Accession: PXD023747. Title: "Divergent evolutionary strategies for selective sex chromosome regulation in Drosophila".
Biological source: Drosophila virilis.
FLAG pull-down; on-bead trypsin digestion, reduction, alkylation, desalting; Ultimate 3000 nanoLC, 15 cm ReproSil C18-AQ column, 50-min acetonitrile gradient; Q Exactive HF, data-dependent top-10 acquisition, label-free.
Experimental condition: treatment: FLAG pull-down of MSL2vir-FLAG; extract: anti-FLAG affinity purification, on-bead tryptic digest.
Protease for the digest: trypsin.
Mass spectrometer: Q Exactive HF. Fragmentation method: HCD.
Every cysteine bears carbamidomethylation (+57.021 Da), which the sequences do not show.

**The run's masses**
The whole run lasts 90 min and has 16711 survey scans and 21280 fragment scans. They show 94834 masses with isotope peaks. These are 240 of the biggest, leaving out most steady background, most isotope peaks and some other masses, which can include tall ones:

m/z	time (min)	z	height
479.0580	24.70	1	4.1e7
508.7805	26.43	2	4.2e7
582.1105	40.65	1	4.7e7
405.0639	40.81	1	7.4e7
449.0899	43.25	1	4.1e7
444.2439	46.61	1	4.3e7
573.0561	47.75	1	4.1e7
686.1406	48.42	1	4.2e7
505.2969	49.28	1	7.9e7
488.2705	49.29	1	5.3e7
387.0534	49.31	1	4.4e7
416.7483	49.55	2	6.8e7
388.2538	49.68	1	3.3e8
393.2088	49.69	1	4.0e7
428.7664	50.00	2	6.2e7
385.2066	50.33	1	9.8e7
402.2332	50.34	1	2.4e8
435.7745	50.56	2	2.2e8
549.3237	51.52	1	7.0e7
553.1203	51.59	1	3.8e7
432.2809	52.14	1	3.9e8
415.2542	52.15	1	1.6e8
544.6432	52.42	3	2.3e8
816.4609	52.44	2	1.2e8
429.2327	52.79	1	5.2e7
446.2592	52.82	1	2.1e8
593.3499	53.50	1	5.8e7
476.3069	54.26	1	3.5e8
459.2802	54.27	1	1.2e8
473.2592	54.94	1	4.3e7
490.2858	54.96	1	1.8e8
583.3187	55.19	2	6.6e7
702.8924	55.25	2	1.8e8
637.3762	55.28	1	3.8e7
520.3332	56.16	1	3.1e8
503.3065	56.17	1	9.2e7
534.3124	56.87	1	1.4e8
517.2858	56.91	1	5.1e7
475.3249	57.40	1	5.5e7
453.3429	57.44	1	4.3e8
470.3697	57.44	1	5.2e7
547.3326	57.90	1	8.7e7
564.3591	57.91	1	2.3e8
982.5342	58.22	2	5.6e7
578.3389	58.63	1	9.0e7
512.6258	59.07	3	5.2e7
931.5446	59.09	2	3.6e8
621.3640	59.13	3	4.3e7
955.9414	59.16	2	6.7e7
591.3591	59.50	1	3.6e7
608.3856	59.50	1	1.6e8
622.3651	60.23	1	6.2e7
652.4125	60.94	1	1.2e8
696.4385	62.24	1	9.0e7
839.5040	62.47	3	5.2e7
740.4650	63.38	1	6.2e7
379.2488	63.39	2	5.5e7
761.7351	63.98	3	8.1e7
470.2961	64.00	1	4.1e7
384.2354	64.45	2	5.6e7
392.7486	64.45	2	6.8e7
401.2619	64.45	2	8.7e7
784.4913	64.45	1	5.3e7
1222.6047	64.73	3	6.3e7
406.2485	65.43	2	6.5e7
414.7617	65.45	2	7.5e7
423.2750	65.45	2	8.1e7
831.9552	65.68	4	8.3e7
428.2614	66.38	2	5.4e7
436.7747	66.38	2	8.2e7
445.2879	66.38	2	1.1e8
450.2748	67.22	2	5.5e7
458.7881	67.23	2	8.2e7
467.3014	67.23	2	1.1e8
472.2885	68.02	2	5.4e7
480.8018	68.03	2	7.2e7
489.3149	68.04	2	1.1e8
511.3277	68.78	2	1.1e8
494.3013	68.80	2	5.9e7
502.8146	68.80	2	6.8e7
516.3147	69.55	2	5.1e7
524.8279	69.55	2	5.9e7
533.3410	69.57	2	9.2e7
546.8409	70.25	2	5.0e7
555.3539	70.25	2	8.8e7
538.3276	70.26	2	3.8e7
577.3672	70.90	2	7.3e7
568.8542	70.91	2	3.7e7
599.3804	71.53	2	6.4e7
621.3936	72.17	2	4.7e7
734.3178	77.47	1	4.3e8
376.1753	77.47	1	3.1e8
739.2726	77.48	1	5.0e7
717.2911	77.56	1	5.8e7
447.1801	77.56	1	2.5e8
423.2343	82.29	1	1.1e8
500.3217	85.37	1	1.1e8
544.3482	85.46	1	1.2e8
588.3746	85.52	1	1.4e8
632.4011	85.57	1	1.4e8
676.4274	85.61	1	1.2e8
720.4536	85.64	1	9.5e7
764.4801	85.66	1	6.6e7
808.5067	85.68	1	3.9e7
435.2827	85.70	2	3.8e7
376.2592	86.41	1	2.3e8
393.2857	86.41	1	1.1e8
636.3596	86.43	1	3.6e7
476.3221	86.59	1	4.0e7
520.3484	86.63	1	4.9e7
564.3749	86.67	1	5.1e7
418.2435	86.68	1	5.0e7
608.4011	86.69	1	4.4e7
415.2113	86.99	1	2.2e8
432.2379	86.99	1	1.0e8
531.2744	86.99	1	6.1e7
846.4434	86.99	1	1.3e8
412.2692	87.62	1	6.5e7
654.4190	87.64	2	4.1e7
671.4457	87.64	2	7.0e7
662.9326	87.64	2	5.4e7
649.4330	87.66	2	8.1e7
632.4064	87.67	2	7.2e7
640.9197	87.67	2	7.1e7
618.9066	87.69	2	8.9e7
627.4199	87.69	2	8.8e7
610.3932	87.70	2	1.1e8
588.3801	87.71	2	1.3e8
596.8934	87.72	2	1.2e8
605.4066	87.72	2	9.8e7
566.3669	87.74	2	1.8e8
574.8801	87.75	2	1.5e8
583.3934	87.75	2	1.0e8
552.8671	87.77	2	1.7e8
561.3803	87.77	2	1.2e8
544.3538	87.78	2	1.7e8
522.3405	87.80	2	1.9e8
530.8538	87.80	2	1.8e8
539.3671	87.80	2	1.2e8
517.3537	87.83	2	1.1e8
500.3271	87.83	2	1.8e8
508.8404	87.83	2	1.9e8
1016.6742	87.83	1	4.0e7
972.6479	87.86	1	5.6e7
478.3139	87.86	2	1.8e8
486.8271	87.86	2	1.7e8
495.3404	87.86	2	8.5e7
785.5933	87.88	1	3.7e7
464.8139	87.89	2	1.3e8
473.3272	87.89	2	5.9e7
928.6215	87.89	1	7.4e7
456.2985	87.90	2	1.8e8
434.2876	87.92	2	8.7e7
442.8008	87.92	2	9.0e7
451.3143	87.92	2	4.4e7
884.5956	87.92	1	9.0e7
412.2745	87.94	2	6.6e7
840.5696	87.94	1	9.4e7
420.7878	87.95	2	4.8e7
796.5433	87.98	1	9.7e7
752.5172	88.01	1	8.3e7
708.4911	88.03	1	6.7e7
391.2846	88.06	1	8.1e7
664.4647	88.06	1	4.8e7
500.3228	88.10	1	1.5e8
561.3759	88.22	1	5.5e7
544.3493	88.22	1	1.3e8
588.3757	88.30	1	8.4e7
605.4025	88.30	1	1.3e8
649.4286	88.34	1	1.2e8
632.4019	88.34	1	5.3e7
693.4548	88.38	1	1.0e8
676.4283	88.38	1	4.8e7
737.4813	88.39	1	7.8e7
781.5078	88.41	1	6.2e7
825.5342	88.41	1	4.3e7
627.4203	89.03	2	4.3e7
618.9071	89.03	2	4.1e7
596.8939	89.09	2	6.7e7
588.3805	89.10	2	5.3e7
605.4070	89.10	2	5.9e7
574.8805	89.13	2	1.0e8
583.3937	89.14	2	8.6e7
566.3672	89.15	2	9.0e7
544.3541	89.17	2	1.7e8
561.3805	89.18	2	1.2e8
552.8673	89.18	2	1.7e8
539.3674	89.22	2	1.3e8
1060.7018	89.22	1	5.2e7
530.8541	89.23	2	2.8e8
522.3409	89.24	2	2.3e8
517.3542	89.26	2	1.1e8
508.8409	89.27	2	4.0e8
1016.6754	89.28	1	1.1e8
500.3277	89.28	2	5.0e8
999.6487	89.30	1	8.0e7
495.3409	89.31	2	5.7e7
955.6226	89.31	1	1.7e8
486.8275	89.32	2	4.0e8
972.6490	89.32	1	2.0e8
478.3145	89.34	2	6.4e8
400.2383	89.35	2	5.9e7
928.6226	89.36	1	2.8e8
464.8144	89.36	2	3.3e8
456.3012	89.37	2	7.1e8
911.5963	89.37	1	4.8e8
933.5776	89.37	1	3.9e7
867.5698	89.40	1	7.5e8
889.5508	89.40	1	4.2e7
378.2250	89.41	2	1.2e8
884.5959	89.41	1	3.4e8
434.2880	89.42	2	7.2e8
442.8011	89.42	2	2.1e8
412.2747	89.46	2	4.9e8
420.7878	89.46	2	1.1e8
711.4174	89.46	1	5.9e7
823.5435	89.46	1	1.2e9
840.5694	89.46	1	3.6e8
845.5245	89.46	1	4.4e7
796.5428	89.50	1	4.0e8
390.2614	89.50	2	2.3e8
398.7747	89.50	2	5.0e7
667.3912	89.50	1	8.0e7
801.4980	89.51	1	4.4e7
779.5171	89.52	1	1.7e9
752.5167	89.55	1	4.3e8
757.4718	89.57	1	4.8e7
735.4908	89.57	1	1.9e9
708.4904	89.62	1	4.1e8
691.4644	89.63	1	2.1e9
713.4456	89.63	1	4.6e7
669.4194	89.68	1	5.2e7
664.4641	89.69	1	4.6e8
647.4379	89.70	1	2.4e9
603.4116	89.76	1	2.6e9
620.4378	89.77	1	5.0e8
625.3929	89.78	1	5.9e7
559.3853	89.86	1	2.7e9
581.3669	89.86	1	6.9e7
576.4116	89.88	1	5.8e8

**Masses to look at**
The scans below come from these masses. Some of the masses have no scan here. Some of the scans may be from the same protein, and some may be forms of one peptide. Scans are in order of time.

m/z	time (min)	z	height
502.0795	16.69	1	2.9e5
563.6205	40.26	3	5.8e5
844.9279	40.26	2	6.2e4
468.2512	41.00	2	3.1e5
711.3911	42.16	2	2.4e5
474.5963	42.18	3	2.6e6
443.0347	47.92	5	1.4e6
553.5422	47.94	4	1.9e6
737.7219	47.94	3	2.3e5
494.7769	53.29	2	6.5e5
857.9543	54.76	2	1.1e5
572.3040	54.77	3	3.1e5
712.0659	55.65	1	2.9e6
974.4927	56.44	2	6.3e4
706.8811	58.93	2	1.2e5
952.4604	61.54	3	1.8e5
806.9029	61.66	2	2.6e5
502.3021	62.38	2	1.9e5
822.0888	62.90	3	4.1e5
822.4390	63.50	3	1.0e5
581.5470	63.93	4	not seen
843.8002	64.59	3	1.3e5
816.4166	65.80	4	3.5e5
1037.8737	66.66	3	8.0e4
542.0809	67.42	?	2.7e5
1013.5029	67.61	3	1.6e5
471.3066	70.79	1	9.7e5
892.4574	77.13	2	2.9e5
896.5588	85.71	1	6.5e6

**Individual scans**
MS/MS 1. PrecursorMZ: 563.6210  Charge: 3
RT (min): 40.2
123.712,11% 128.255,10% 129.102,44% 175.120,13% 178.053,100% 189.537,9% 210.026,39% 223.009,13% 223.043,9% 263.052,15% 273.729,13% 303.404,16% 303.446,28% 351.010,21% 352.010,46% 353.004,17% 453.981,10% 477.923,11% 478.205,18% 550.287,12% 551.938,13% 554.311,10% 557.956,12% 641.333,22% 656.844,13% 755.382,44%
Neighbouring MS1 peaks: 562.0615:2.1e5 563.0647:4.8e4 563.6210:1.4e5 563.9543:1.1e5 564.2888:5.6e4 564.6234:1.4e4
Matches:
#1 (pyro)-QQHTLGASKNSHLER	90%
Assigned peaks:
mz,ion
175.120,y1
478.205,b4
554.311,y4
557.956,p-NH3³⁺
641.333,y5
656.844,y12²⁺
755.382,y6

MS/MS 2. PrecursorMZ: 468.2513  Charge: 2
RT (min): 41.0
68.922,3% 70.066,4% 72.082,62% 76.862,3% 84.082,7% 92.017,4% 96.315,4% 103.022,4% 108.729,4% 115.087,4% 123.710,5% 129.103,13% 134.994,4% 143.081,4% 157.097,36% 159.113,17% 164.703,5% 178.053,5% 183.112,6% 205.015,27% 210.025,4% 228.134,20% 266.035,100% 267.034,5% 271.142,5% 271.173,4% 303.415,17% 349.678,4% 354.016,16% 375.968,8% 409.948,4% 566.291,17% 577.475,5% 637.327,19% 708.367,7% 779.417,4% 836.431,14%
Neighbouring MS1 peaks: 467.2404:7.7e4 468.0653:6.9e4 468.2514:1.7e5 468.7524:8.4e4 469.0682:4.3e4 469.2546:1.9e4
Matches:
#1 VGAAAGSQFK	99%
Assigned peaks:
mz,ion
72.082,V immonium
84.082,K-NH3 immonium
115.087,internal AA-CO
129.103,a2
143.081,internal AA
157.097,b2
228.134,b3
271.142,internal GAAA
566.291,y5
637.327,y6
708.367,y7
779.417,y8
836.431,y9

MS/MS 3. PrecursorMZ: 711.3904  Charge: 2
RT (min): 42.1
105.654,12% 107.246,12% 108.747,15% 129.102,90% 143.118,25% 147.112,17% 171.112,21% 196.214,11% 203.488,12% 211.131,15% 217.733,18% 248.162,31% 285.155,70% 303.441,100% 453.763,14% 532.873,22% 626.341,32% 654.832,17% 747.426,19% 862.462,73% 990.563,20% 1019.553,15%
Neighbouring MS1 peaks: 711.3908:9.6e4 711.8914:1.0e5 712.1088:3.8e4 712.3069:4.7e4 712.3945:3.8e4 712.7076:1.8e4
Matches:
#1 AVNFKDASGGKVTK	99%
Assigned peaks:
mz,ion
129.102,y1-H2O
143.118,a2
147.112,y1
171.112,b2
248.162,y2
285.155,b3
626.341,y12²⁺
747.426,y8
862.462,y9
990.563,y10

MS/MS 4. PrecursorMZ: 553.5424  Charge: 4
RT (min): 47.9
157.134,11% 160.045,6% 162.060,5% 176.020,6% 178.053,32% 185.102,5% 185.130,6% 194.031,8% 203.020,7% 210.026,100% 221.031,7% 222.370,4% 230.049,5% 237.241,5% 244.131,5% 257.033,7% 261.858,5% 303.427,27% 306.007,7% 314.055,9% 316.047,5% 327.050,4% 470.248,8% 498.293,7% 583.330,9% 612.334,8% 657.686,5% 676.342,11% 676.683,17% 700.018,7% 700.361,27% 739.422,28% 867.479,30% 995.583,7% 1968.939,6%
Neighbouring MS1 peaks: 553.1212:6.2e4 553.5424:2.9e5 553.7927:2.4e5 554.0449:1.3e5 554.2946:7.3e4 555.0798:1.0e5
Matches:
#1 IAGGNDKQGFPMKQGVLTHGR	90%
Assigned peaks:
mz,ion
157.134,a2
185.102,y3²⁺
185.130,b2
470.248,y4
498.293,y9²⁺
583.330,y5
612.334,y11²⁺
676.342,y19³⁺
676.683,y19³⁺+i
700.018,y20³⁺
739.422,y7
867.479,y8
995.583,y9

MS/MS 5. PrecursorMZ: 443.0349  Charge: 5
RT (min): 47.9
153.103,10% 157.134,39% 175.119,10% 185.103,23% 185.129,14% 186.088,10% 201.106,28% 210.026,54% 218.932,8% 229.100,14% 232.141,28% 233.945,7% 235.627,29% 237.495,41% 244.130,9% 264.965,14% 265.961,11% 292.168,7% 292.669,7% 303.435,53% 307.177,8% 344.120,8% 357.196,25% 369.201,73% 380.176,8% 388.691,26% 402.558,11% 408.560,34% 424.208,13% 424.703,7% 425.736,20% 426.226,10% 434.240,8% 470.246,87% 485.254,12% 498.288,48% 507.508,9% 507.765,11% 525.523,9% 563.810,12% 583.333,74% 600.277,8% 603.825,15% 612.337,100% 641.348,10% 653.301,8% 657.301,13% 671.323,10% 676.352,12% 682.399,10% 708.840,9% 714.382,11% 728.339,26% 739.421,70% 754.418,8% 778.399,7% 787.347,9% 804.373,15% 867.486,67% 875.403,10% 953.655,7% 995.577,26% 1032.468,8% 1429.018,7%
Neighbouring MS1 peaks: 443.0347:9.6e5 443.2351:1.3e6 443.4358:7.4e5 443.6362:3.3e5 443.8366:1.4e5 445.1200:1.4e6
The same neutral mass as scan 4, at another charge and at about the same time. The peaks in common include scan 4's y4, y5, y7, y8, y9, y9²⁺, y11²⁺ and y19³⁺.
Matches:
#1 IAGGNDKQGFPMKQGVLTHGR	99%
Assigned peaks:
mz,ion
157.134,a2
175.119,y1
185.103,y3²⁺
185.129,b2
186.088,internal QG
201.106,internal PM-CO
229.100,internal PM
232.141,y2
235.627,y4²⁺
244.130,internal DK
292.168,y5²⁺
344.120,internal GGND
357.196,internal PMK
369.201,y3
408.560,y11³⁺
425.736,y8-NH3²⁺
434.240,y8²⁺
470.246,y4
485.254,internal PMKQ
498.288,y9²⁺
563.810,y10²⁺
583.333,y5
600.277,b12-NH3²⁺
603.825,y11-NH3²⁺
612.337,y11²⁺
641.348,internal PMKQGV
676.352,y19³⁺
682.399,y6
714.382,y13²⁺
739.421,y7
778.399,y14²⁺
867.486,y8
995.577,y9

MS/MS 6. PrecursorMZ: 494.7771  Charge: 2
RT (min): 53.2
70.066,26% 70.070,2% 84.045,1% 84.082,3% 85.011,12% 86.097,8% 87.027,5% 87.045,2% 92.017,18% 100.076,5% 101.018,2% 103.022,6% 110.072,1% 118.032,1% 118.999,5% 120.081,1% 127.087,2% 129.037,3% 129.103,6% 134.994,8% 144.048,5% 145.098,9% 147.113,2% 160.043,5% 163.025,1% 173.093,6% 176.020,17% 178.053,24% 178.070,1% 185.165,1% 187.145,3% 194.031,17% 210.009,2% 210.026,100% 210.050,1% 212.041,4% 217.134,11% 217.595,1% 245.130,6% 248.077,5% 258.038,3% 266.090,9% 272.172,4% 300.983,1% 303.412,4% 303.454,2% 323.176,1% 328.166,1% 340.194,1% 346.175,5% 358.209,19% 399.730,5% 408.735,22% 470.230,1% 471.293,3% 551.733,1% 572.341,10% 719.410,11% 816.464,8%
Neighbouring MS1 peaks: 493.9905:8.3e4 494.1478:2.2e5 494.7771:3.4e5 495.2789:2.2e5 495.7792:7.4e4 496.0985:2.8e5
Matches:
#1 ATPFTLPNK	99%
Assigned peaks:
mz,ion
70.066,P immonium
84.082,K-NH3 immonium
86.097,L/I immonium
120.081,F immonium
129.103,y1-H2O
145.098,a2
147.113,y1
173.093,b2
328.166,internal TPF-H2O
346.175,internal TPF
358.209,y3
399.730,y7-H2O²⁺
408.735,y7²⁺
471.293,y4
572.341,y5
719.410,y6
816.464,y7

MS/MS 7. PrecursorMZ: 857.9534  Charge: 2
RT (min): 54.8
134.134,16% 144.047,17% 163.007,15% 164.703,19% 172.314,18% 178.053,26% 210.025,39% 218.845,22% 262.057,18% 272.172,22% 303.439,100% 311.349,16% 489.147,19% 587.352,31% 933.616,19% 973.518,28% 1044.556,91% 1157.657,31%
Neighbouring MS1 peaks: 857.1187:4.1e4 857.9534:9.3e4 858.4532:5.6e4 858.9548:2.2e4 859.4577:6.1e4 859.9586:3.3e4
Matches:
#1 KGEQDIAGLTDTTIPR	90%
Assigned peaks:
mz,ion
272.172,y2
587.352,y5
973.518,y9
1044.556,y10
1157.657,y11

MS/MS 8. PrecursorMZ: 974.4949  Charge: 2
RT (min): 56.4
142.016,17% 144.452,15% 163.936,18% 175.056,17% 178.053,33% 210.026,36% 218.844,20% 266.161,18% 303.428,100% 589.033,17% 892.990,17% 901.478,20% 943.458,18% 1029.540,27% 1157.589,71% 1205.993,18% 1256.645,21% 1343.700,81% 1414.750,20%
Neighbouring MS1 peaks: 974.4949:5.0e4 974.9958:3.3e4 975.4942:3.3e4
Matches:
#1 IYQEASVQQGELNELAR	90%
Assigned peaks:
mz,ion
901.478,y8
1029.540,y9
1157.589,y10
1256.645,y11
1343.700,y12
1414.750,y13

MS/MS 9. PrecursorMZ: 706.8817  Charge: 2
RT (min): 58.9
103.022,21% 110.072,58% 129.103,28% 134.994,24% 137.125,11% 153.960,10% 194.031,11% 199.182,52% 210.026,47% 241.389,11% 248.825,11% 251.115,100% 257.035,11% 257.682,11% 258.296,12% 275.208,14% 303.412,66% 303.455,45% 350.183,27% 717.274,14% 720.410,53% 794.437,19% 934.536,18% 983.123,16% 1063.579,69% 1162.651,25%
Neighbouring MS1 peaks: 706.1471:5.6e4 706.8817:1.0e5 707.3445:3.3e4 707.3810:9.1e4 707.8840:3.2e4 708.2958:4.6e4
Matches:
#1 (ac)-AHVETIPVTTFR	90%
Assigned peaks:
mz,ion
110.072,H immonium
251.115,b2
350.183,b3
720.410,y6
934.536,y8
1063.579,y9
1162.651,y10

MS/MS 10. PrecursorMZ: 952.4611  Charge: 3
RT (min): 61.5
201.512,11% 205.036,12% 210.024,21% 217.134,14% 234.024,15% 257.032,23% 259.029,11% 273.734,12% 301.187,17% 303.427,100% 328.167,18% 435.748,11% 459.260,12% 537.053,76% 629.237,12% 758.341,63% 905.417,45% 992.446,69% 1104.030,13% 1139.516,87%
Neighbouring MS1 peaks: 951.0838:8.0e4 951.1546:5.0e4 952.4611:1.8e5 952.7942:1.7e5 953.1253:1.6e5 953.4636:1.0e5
Matches:
#1 ATPFTLPNKASSNGGSSVFSFGGGNGDGPK	60%
#2 other	40%
Assigned peaks:
mz,ion
301.187,y3
459.260,internal PFTL
758.341,y9
905.417,y10
992.446,y11
1139.516,y12

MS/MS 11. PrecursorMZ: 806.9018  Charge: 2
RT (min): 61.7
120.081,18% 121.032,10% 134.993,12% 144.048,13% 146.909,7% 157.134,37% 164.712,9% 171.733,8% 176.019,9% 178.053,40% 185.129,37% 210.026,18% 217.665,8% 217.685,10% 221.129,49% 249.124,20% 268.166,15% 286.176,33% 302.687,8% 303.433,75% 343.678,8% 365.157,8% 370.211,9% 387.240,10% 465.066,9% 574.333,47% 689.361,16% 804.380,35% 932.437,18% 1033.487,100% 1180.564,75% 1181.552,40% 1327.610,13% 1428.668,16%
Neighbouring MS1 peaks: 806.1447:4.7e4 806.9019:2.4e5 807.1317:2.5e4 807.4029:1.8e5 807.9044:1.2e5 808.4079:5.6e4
Matches:
#1 AITFFTQDDTANLR	99%
Assigned peaks:
mz,ion
120.081,F immonium
157.134,a2
185.129,b2
221.129,internal TF-CO
249.124,internal TF
268.166,b3-H2O
286.176,b3
574.333,y5
689.361,y6
804.380,y7
932.437,y8
1033.487,y9
1180.564,y10
1327.610,y11
1428.668,y12

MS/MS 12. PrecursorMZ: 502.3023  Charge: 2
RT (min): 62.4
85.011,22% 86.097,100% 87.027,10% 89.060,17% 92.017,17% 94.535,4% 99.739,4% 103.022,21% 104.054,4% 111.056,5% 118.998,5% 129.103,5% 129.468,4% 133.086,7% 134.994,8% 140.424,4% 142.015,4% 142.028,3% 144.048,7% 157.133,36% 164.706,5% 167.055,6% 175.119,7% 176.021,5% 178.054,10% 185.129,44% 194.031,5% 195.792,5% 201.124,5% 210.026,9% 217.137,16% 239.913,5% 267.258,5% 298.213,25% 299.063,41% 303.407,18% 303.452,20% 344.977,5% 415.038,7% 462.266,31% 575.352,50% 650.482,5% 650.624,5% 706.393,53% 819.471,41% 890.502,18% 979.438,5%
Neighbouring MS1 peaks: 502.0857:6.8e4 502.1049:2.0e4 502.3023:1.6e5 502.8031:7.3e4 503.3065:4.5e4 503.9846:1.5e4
Matches:
#1 LALMLSSLR	99%
Assigned peaks:
mz,ion
86.097,L/I immonium
104.054,M immonium
157.133,a2
175.119,y1
185.129,b2
201.124,internal LS
298.213,b3
462.266,y4
575.352,y5
706.393,y6
819.471,y7

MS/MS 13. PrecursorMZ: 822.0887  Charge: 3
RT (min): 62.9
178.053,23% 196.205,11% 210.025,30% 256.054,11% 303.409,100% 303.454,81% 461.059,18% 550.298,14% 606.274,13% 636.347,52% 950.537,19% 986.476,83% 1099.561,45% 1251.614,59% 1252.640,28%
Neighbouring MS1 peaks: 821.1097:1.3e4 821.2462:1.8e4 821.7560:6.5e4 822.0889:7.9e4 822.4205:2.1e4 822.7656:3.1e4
Matches:
#1 RMGQVVEADILGDEWKGYQLR with an M+1 precursor	90%
Assigned peaks:
mz,ion
636.347,y5
986.476,b9
1099.561,b10
1251.614,y10
1252.640,b12-NH3

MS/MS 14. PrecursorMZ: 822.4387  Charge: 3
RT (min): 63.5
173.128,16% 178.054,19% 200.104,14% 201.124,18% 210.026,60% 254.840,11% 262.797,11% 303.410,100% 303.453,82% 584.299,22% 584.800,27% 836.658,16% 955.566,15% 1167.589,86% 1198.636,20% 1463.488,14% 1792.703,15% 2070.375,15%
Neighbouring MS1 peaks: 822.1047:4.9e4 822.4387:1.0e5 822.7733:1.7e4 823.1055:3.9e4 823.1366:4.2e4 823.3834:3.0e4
Matches:
#1 SIAQIIKNSGGEVPEYMLQMKK with an M+1 precursor	60%
#2 other	40%
Assigned peaks:
mz,ion
173.128,a2
201.124,b2
584.299,y9²⁺
584.800,y9²⁺+i
955.566,b9
1167.589,y9
1198.636,b12

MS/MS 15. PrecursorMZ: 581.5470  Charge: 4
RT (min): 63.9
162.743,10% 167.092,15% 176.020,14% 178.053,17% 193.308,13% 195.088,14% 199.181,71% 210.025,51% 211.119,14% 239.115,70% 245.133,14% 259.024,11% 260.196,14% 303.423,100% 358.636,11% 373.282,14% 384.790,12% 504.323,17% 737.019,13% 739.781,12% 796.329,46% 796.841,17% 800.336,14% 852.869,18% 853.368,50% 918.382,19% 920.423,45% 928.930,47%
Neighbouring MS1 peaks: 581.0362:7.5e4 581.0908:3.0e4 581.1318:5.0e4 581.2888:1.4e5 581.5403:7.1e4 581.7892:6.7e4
Matches: none found

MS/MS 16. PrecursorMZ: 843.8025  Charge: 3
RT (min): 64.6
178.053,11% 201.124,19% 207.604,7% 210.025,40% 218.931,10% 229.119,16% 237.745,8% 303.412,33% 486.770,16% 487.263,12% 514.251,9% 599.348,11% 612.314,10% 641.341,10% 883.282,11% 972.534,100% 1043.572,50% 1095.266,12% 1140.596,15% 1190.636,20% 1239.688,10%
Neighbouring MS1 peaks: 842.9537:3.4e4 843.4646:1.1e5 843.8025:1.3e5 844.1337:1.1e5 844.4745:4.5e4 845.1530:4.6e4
Matches:
#1 VETGVLKPGCVVVFAPANITTEVK with an M+1 precursor	90%
Assigned peaks:
mz,ion
201.124,a2
229.119,b2
486.770,y9²⁺
599.348,b6
612.314,internal PGCVVV
972.534,y9
1043.572,y10
1140.596,b11
1190.636,y11
1239.688,b12

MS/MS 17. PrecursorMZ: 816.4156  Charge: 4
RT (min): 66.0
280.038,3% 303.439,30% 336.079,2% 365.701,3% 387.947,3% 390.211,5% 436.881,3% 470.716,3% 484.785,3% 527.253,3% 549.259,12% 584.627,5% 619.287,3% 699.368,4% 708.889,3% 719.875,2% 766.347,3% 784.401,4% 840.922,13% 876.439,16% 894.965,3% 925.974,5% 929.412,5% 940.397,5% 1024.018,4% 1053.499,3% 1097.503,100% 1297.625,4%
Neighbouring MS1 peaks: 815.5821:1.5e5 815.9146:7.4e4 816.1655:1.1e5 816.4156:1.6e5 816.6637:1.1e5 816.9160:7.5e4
Matches:
#1 MKETAEAYLGTTIRDAVITVPAYFNDSQR with an M+2 precursor	90%
Assigned peaks:
mz,ion
390.211,y3
549.259,y9²⁺
584.627,b16³⁺
619.287,y5
766.347,y6
840.922,b15²⁺
876.439,b16²⁺
925.974,b17²⁺
929.412,y7
1024.018,b19-H2O²⁺
1097.503,y9
1297.625,y11

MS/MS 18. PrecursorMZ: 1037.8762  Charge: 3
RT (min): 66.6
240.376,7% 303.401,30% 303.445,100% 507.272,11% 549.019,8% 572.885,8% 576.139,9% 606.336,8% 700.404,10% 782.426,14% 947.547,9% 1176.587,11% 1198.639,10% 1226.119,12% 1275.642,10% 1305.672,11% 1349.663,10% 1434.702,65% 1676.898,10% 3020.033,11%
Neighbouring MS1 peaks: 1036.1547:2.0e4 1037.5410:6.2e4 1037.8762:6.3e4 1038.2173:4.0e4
Matches:
#1 KITAFVPRDGSLN(deam)YIEENDEVLVAGFGR with an M+1 precursor	80%
#2 KITAFVPRDGSLNYIEENDEVLVAGFGR with an M+2 precursor	10%
Assigned peaks under the best match:
mz,ion
507.272,y5
606.336,y6
782.426,b14²⁺
947.547,y9
1176.587,y11
1226.119,y22²⁺
1275.642,y23²⁺
1305.672,y12
1434.702,y13
1676.898,b15

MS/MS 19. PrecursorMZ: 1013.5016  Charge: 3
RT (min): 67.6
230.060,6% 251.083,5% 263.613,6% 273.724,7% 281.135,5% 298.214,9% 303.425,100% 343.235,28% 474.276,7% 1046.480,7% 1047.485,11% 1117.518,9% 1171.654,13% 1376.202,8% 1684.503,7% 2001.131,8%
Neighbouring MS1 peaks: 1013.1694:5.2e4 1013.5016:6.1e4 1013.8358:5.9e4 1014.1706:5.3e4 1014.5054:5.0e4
Matches:
#1 LALMLSSLRGEIYQDETAADEADAMPVK with an M+1 precursor	60%
#2 other	40%
Assigned peaks:
mz,ion
298.214,b3
343.235,y3
474.276,y4
1046.480,y10
1047.485,y10+i
1117.518,y11
1171.654,b11

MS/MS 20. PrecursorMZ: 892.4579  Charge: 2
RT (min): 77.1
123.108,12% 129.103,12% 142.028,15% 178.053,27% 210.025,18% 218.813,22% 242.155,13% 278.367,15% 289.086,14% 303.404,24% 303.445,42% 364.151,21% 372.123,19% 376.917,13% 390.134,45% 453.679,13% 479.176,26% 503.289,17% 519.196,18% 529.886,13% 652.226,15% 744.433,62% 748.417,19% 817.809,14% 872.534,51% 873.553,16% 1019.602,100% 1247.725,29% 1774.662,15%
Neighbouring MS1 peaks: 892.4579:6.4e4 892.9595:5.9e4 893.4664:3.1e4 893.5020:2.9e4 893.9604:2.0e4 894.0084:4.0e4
Matches:
#1 (ac)-MDTFDIFKQLTAGVR	99%
Assigned peaks:
mz,ion
289.086,b2
364.151,internal DTF
372.123,b3-H2O
390.134,b3
479.176,internal DTFD
503.289,y5
519.196,b4-H2O
652.226,b5
744.433,y7
748.417,y13²⁺
872.534,y8
1019.602,y9
1247.725,y11

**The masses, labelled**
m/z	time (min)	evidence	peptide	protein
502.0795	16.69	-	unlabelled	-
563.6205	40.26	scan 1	(pyro)-QQHTLGASKNSHLER	Uncharacterized protein (B4M473)
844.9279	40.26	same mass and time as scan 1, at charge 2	(pyro)-QQHTLGASKNSHLER	Uncharacterized protein (B4M473)
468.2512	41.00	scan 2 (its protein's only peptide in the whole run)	VGAAAGSQFK	RRM domain-containing protein (B4LZC6) (rests on one peptide)
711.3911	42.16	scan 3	AVNFKDASGGKVTK	Elongation factor 1-alpha (B4MDX7)
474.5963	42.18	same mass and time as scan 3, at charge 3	AVNFKDASGGKVTK	Elongation factor 1-alpha (B4MDX7)
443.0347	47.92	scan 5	IAGGNDKQGFPMKQGVLTHGR	40S ribosomal protein S6 (B4MAT3)
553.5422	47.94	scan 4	IAGGNDKQGFPMKQGVLTHGR	40S ribosomal protein S6 (B4MAT3)
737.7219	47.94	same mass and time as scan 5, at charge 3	IAGGNDKQGFPMKQGVLTHGR	40S ribosomal protein S6 (B4MAT3)
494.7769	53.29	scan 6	ATPFTLPNK	Uncharacterized protein (B4M473)
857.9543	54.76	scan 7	KGEQDIAGLTDTTIPR	40S ribosomal protein S6 (B4MAT3)
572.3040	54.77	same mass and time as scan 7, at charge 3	KGEQDIAGLTDTTIPR	40S ribosomal protein S6 (B4MAT3)
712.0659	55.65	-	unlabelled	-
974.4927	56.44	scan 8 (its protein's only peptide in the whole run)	IYQEASVQQGELNELAR	Nucleolar protein 14 homolog (B4LY48) (rests on one peptide)
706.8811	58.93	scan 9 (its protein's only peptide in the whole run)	(ac)-AHVETIPVTTFR	Transcription-associated protein 1 (A0A0Q9WH85) (rests on one peptide)
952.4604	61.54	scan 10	ATPFTLPNKASSNGGSSVFSFGGGNGDGPK (uncertain)	Uncharacterized protein (B4M473), if the peptide is right
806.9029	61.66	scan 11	AITFFTQDDTANLR	Probable ATP-dependent RNA helicase DDX52 (B4LIG4)
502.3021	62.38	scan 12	LALMLSSLR	Uncharacterized protein (B4M473)
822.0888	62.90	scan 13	RMGQVVEADILGDEWKGYQLR with an M+1 precursor	40S ribosomal protein S6 (B4MAT3)
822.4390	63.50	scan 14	SIAQIIKNSGGEVPEYMLQMKK with an M+1 precursor (uncertain)	Probable ATP-dependent RNA helicase DDX52 (B4LIG4), if the peptide is right
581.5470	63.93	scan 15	unlabelled	-
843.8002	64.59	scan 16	VETGVLKPGCVVVFAPANITTEVK with an M+1 precursor	Elongation factor 1-alpha (B4MDX7)
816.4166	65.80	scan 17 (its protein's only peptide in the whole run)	MKETAEAYLGTTIRDAVITVPAYFNDSQR with an M+2 precursor	Dvir\Hsp68b (rests on one peptide)
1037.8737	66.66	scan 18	KITAFVPRDGSLN(deam)YIEENDEVLVAGFGR with an M+1 precursor (uncertain)	Small ribosomal subunit protein uS12 (B4LLE1)
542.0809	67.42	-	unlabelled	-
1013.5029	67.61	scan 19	LALMLSSLRGEIYQDETAADEADAMPVK with an M+1 precursor (uncertain)	Uncharacterized protein (B4M473), if the peptide is right
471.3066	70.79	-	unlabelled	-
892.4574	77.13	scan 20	(ac)-MDTFDIFKQLTAGVR	Probable ATP-dependent RNA helicase DDX52 (B4LIG4)
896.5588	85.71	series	likely an ethoxylated polymer, one of a series with steps of C2H4O	-

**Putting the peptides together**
- Scans 1, 6 and 12: 3 peptides of Uncharacterized protein (Dvir\GJ10887, B4M473). These scans cover residues 503-517, 523-531 and 686-694 of its 1031 residues. Scans 10 and 19 may belong here too.
- Scans 3 and 16: 2 peptides of Elongation factor 1-alpha (Dvir\GJ17887, B4MDX7). These scans cover residues 267-290 and 440-453 of its 463 residues.
- Scans 4, 5, 7 and 13: 3 peptides of 40S ribosomal protein S6 (Dvir\GJ15976, B4MAT3). These scans cover residues 31-72 and 116-131 of its 248 residues.
- Scans 11 and 20: 2 peptides of Probable ATP-dependent RNA helicase DDX52 (Dvir\GJ13954, B4LIG4). These scans cover residues 1-15 and 472-485 of its 605 residues. Scan 14 may belong here too.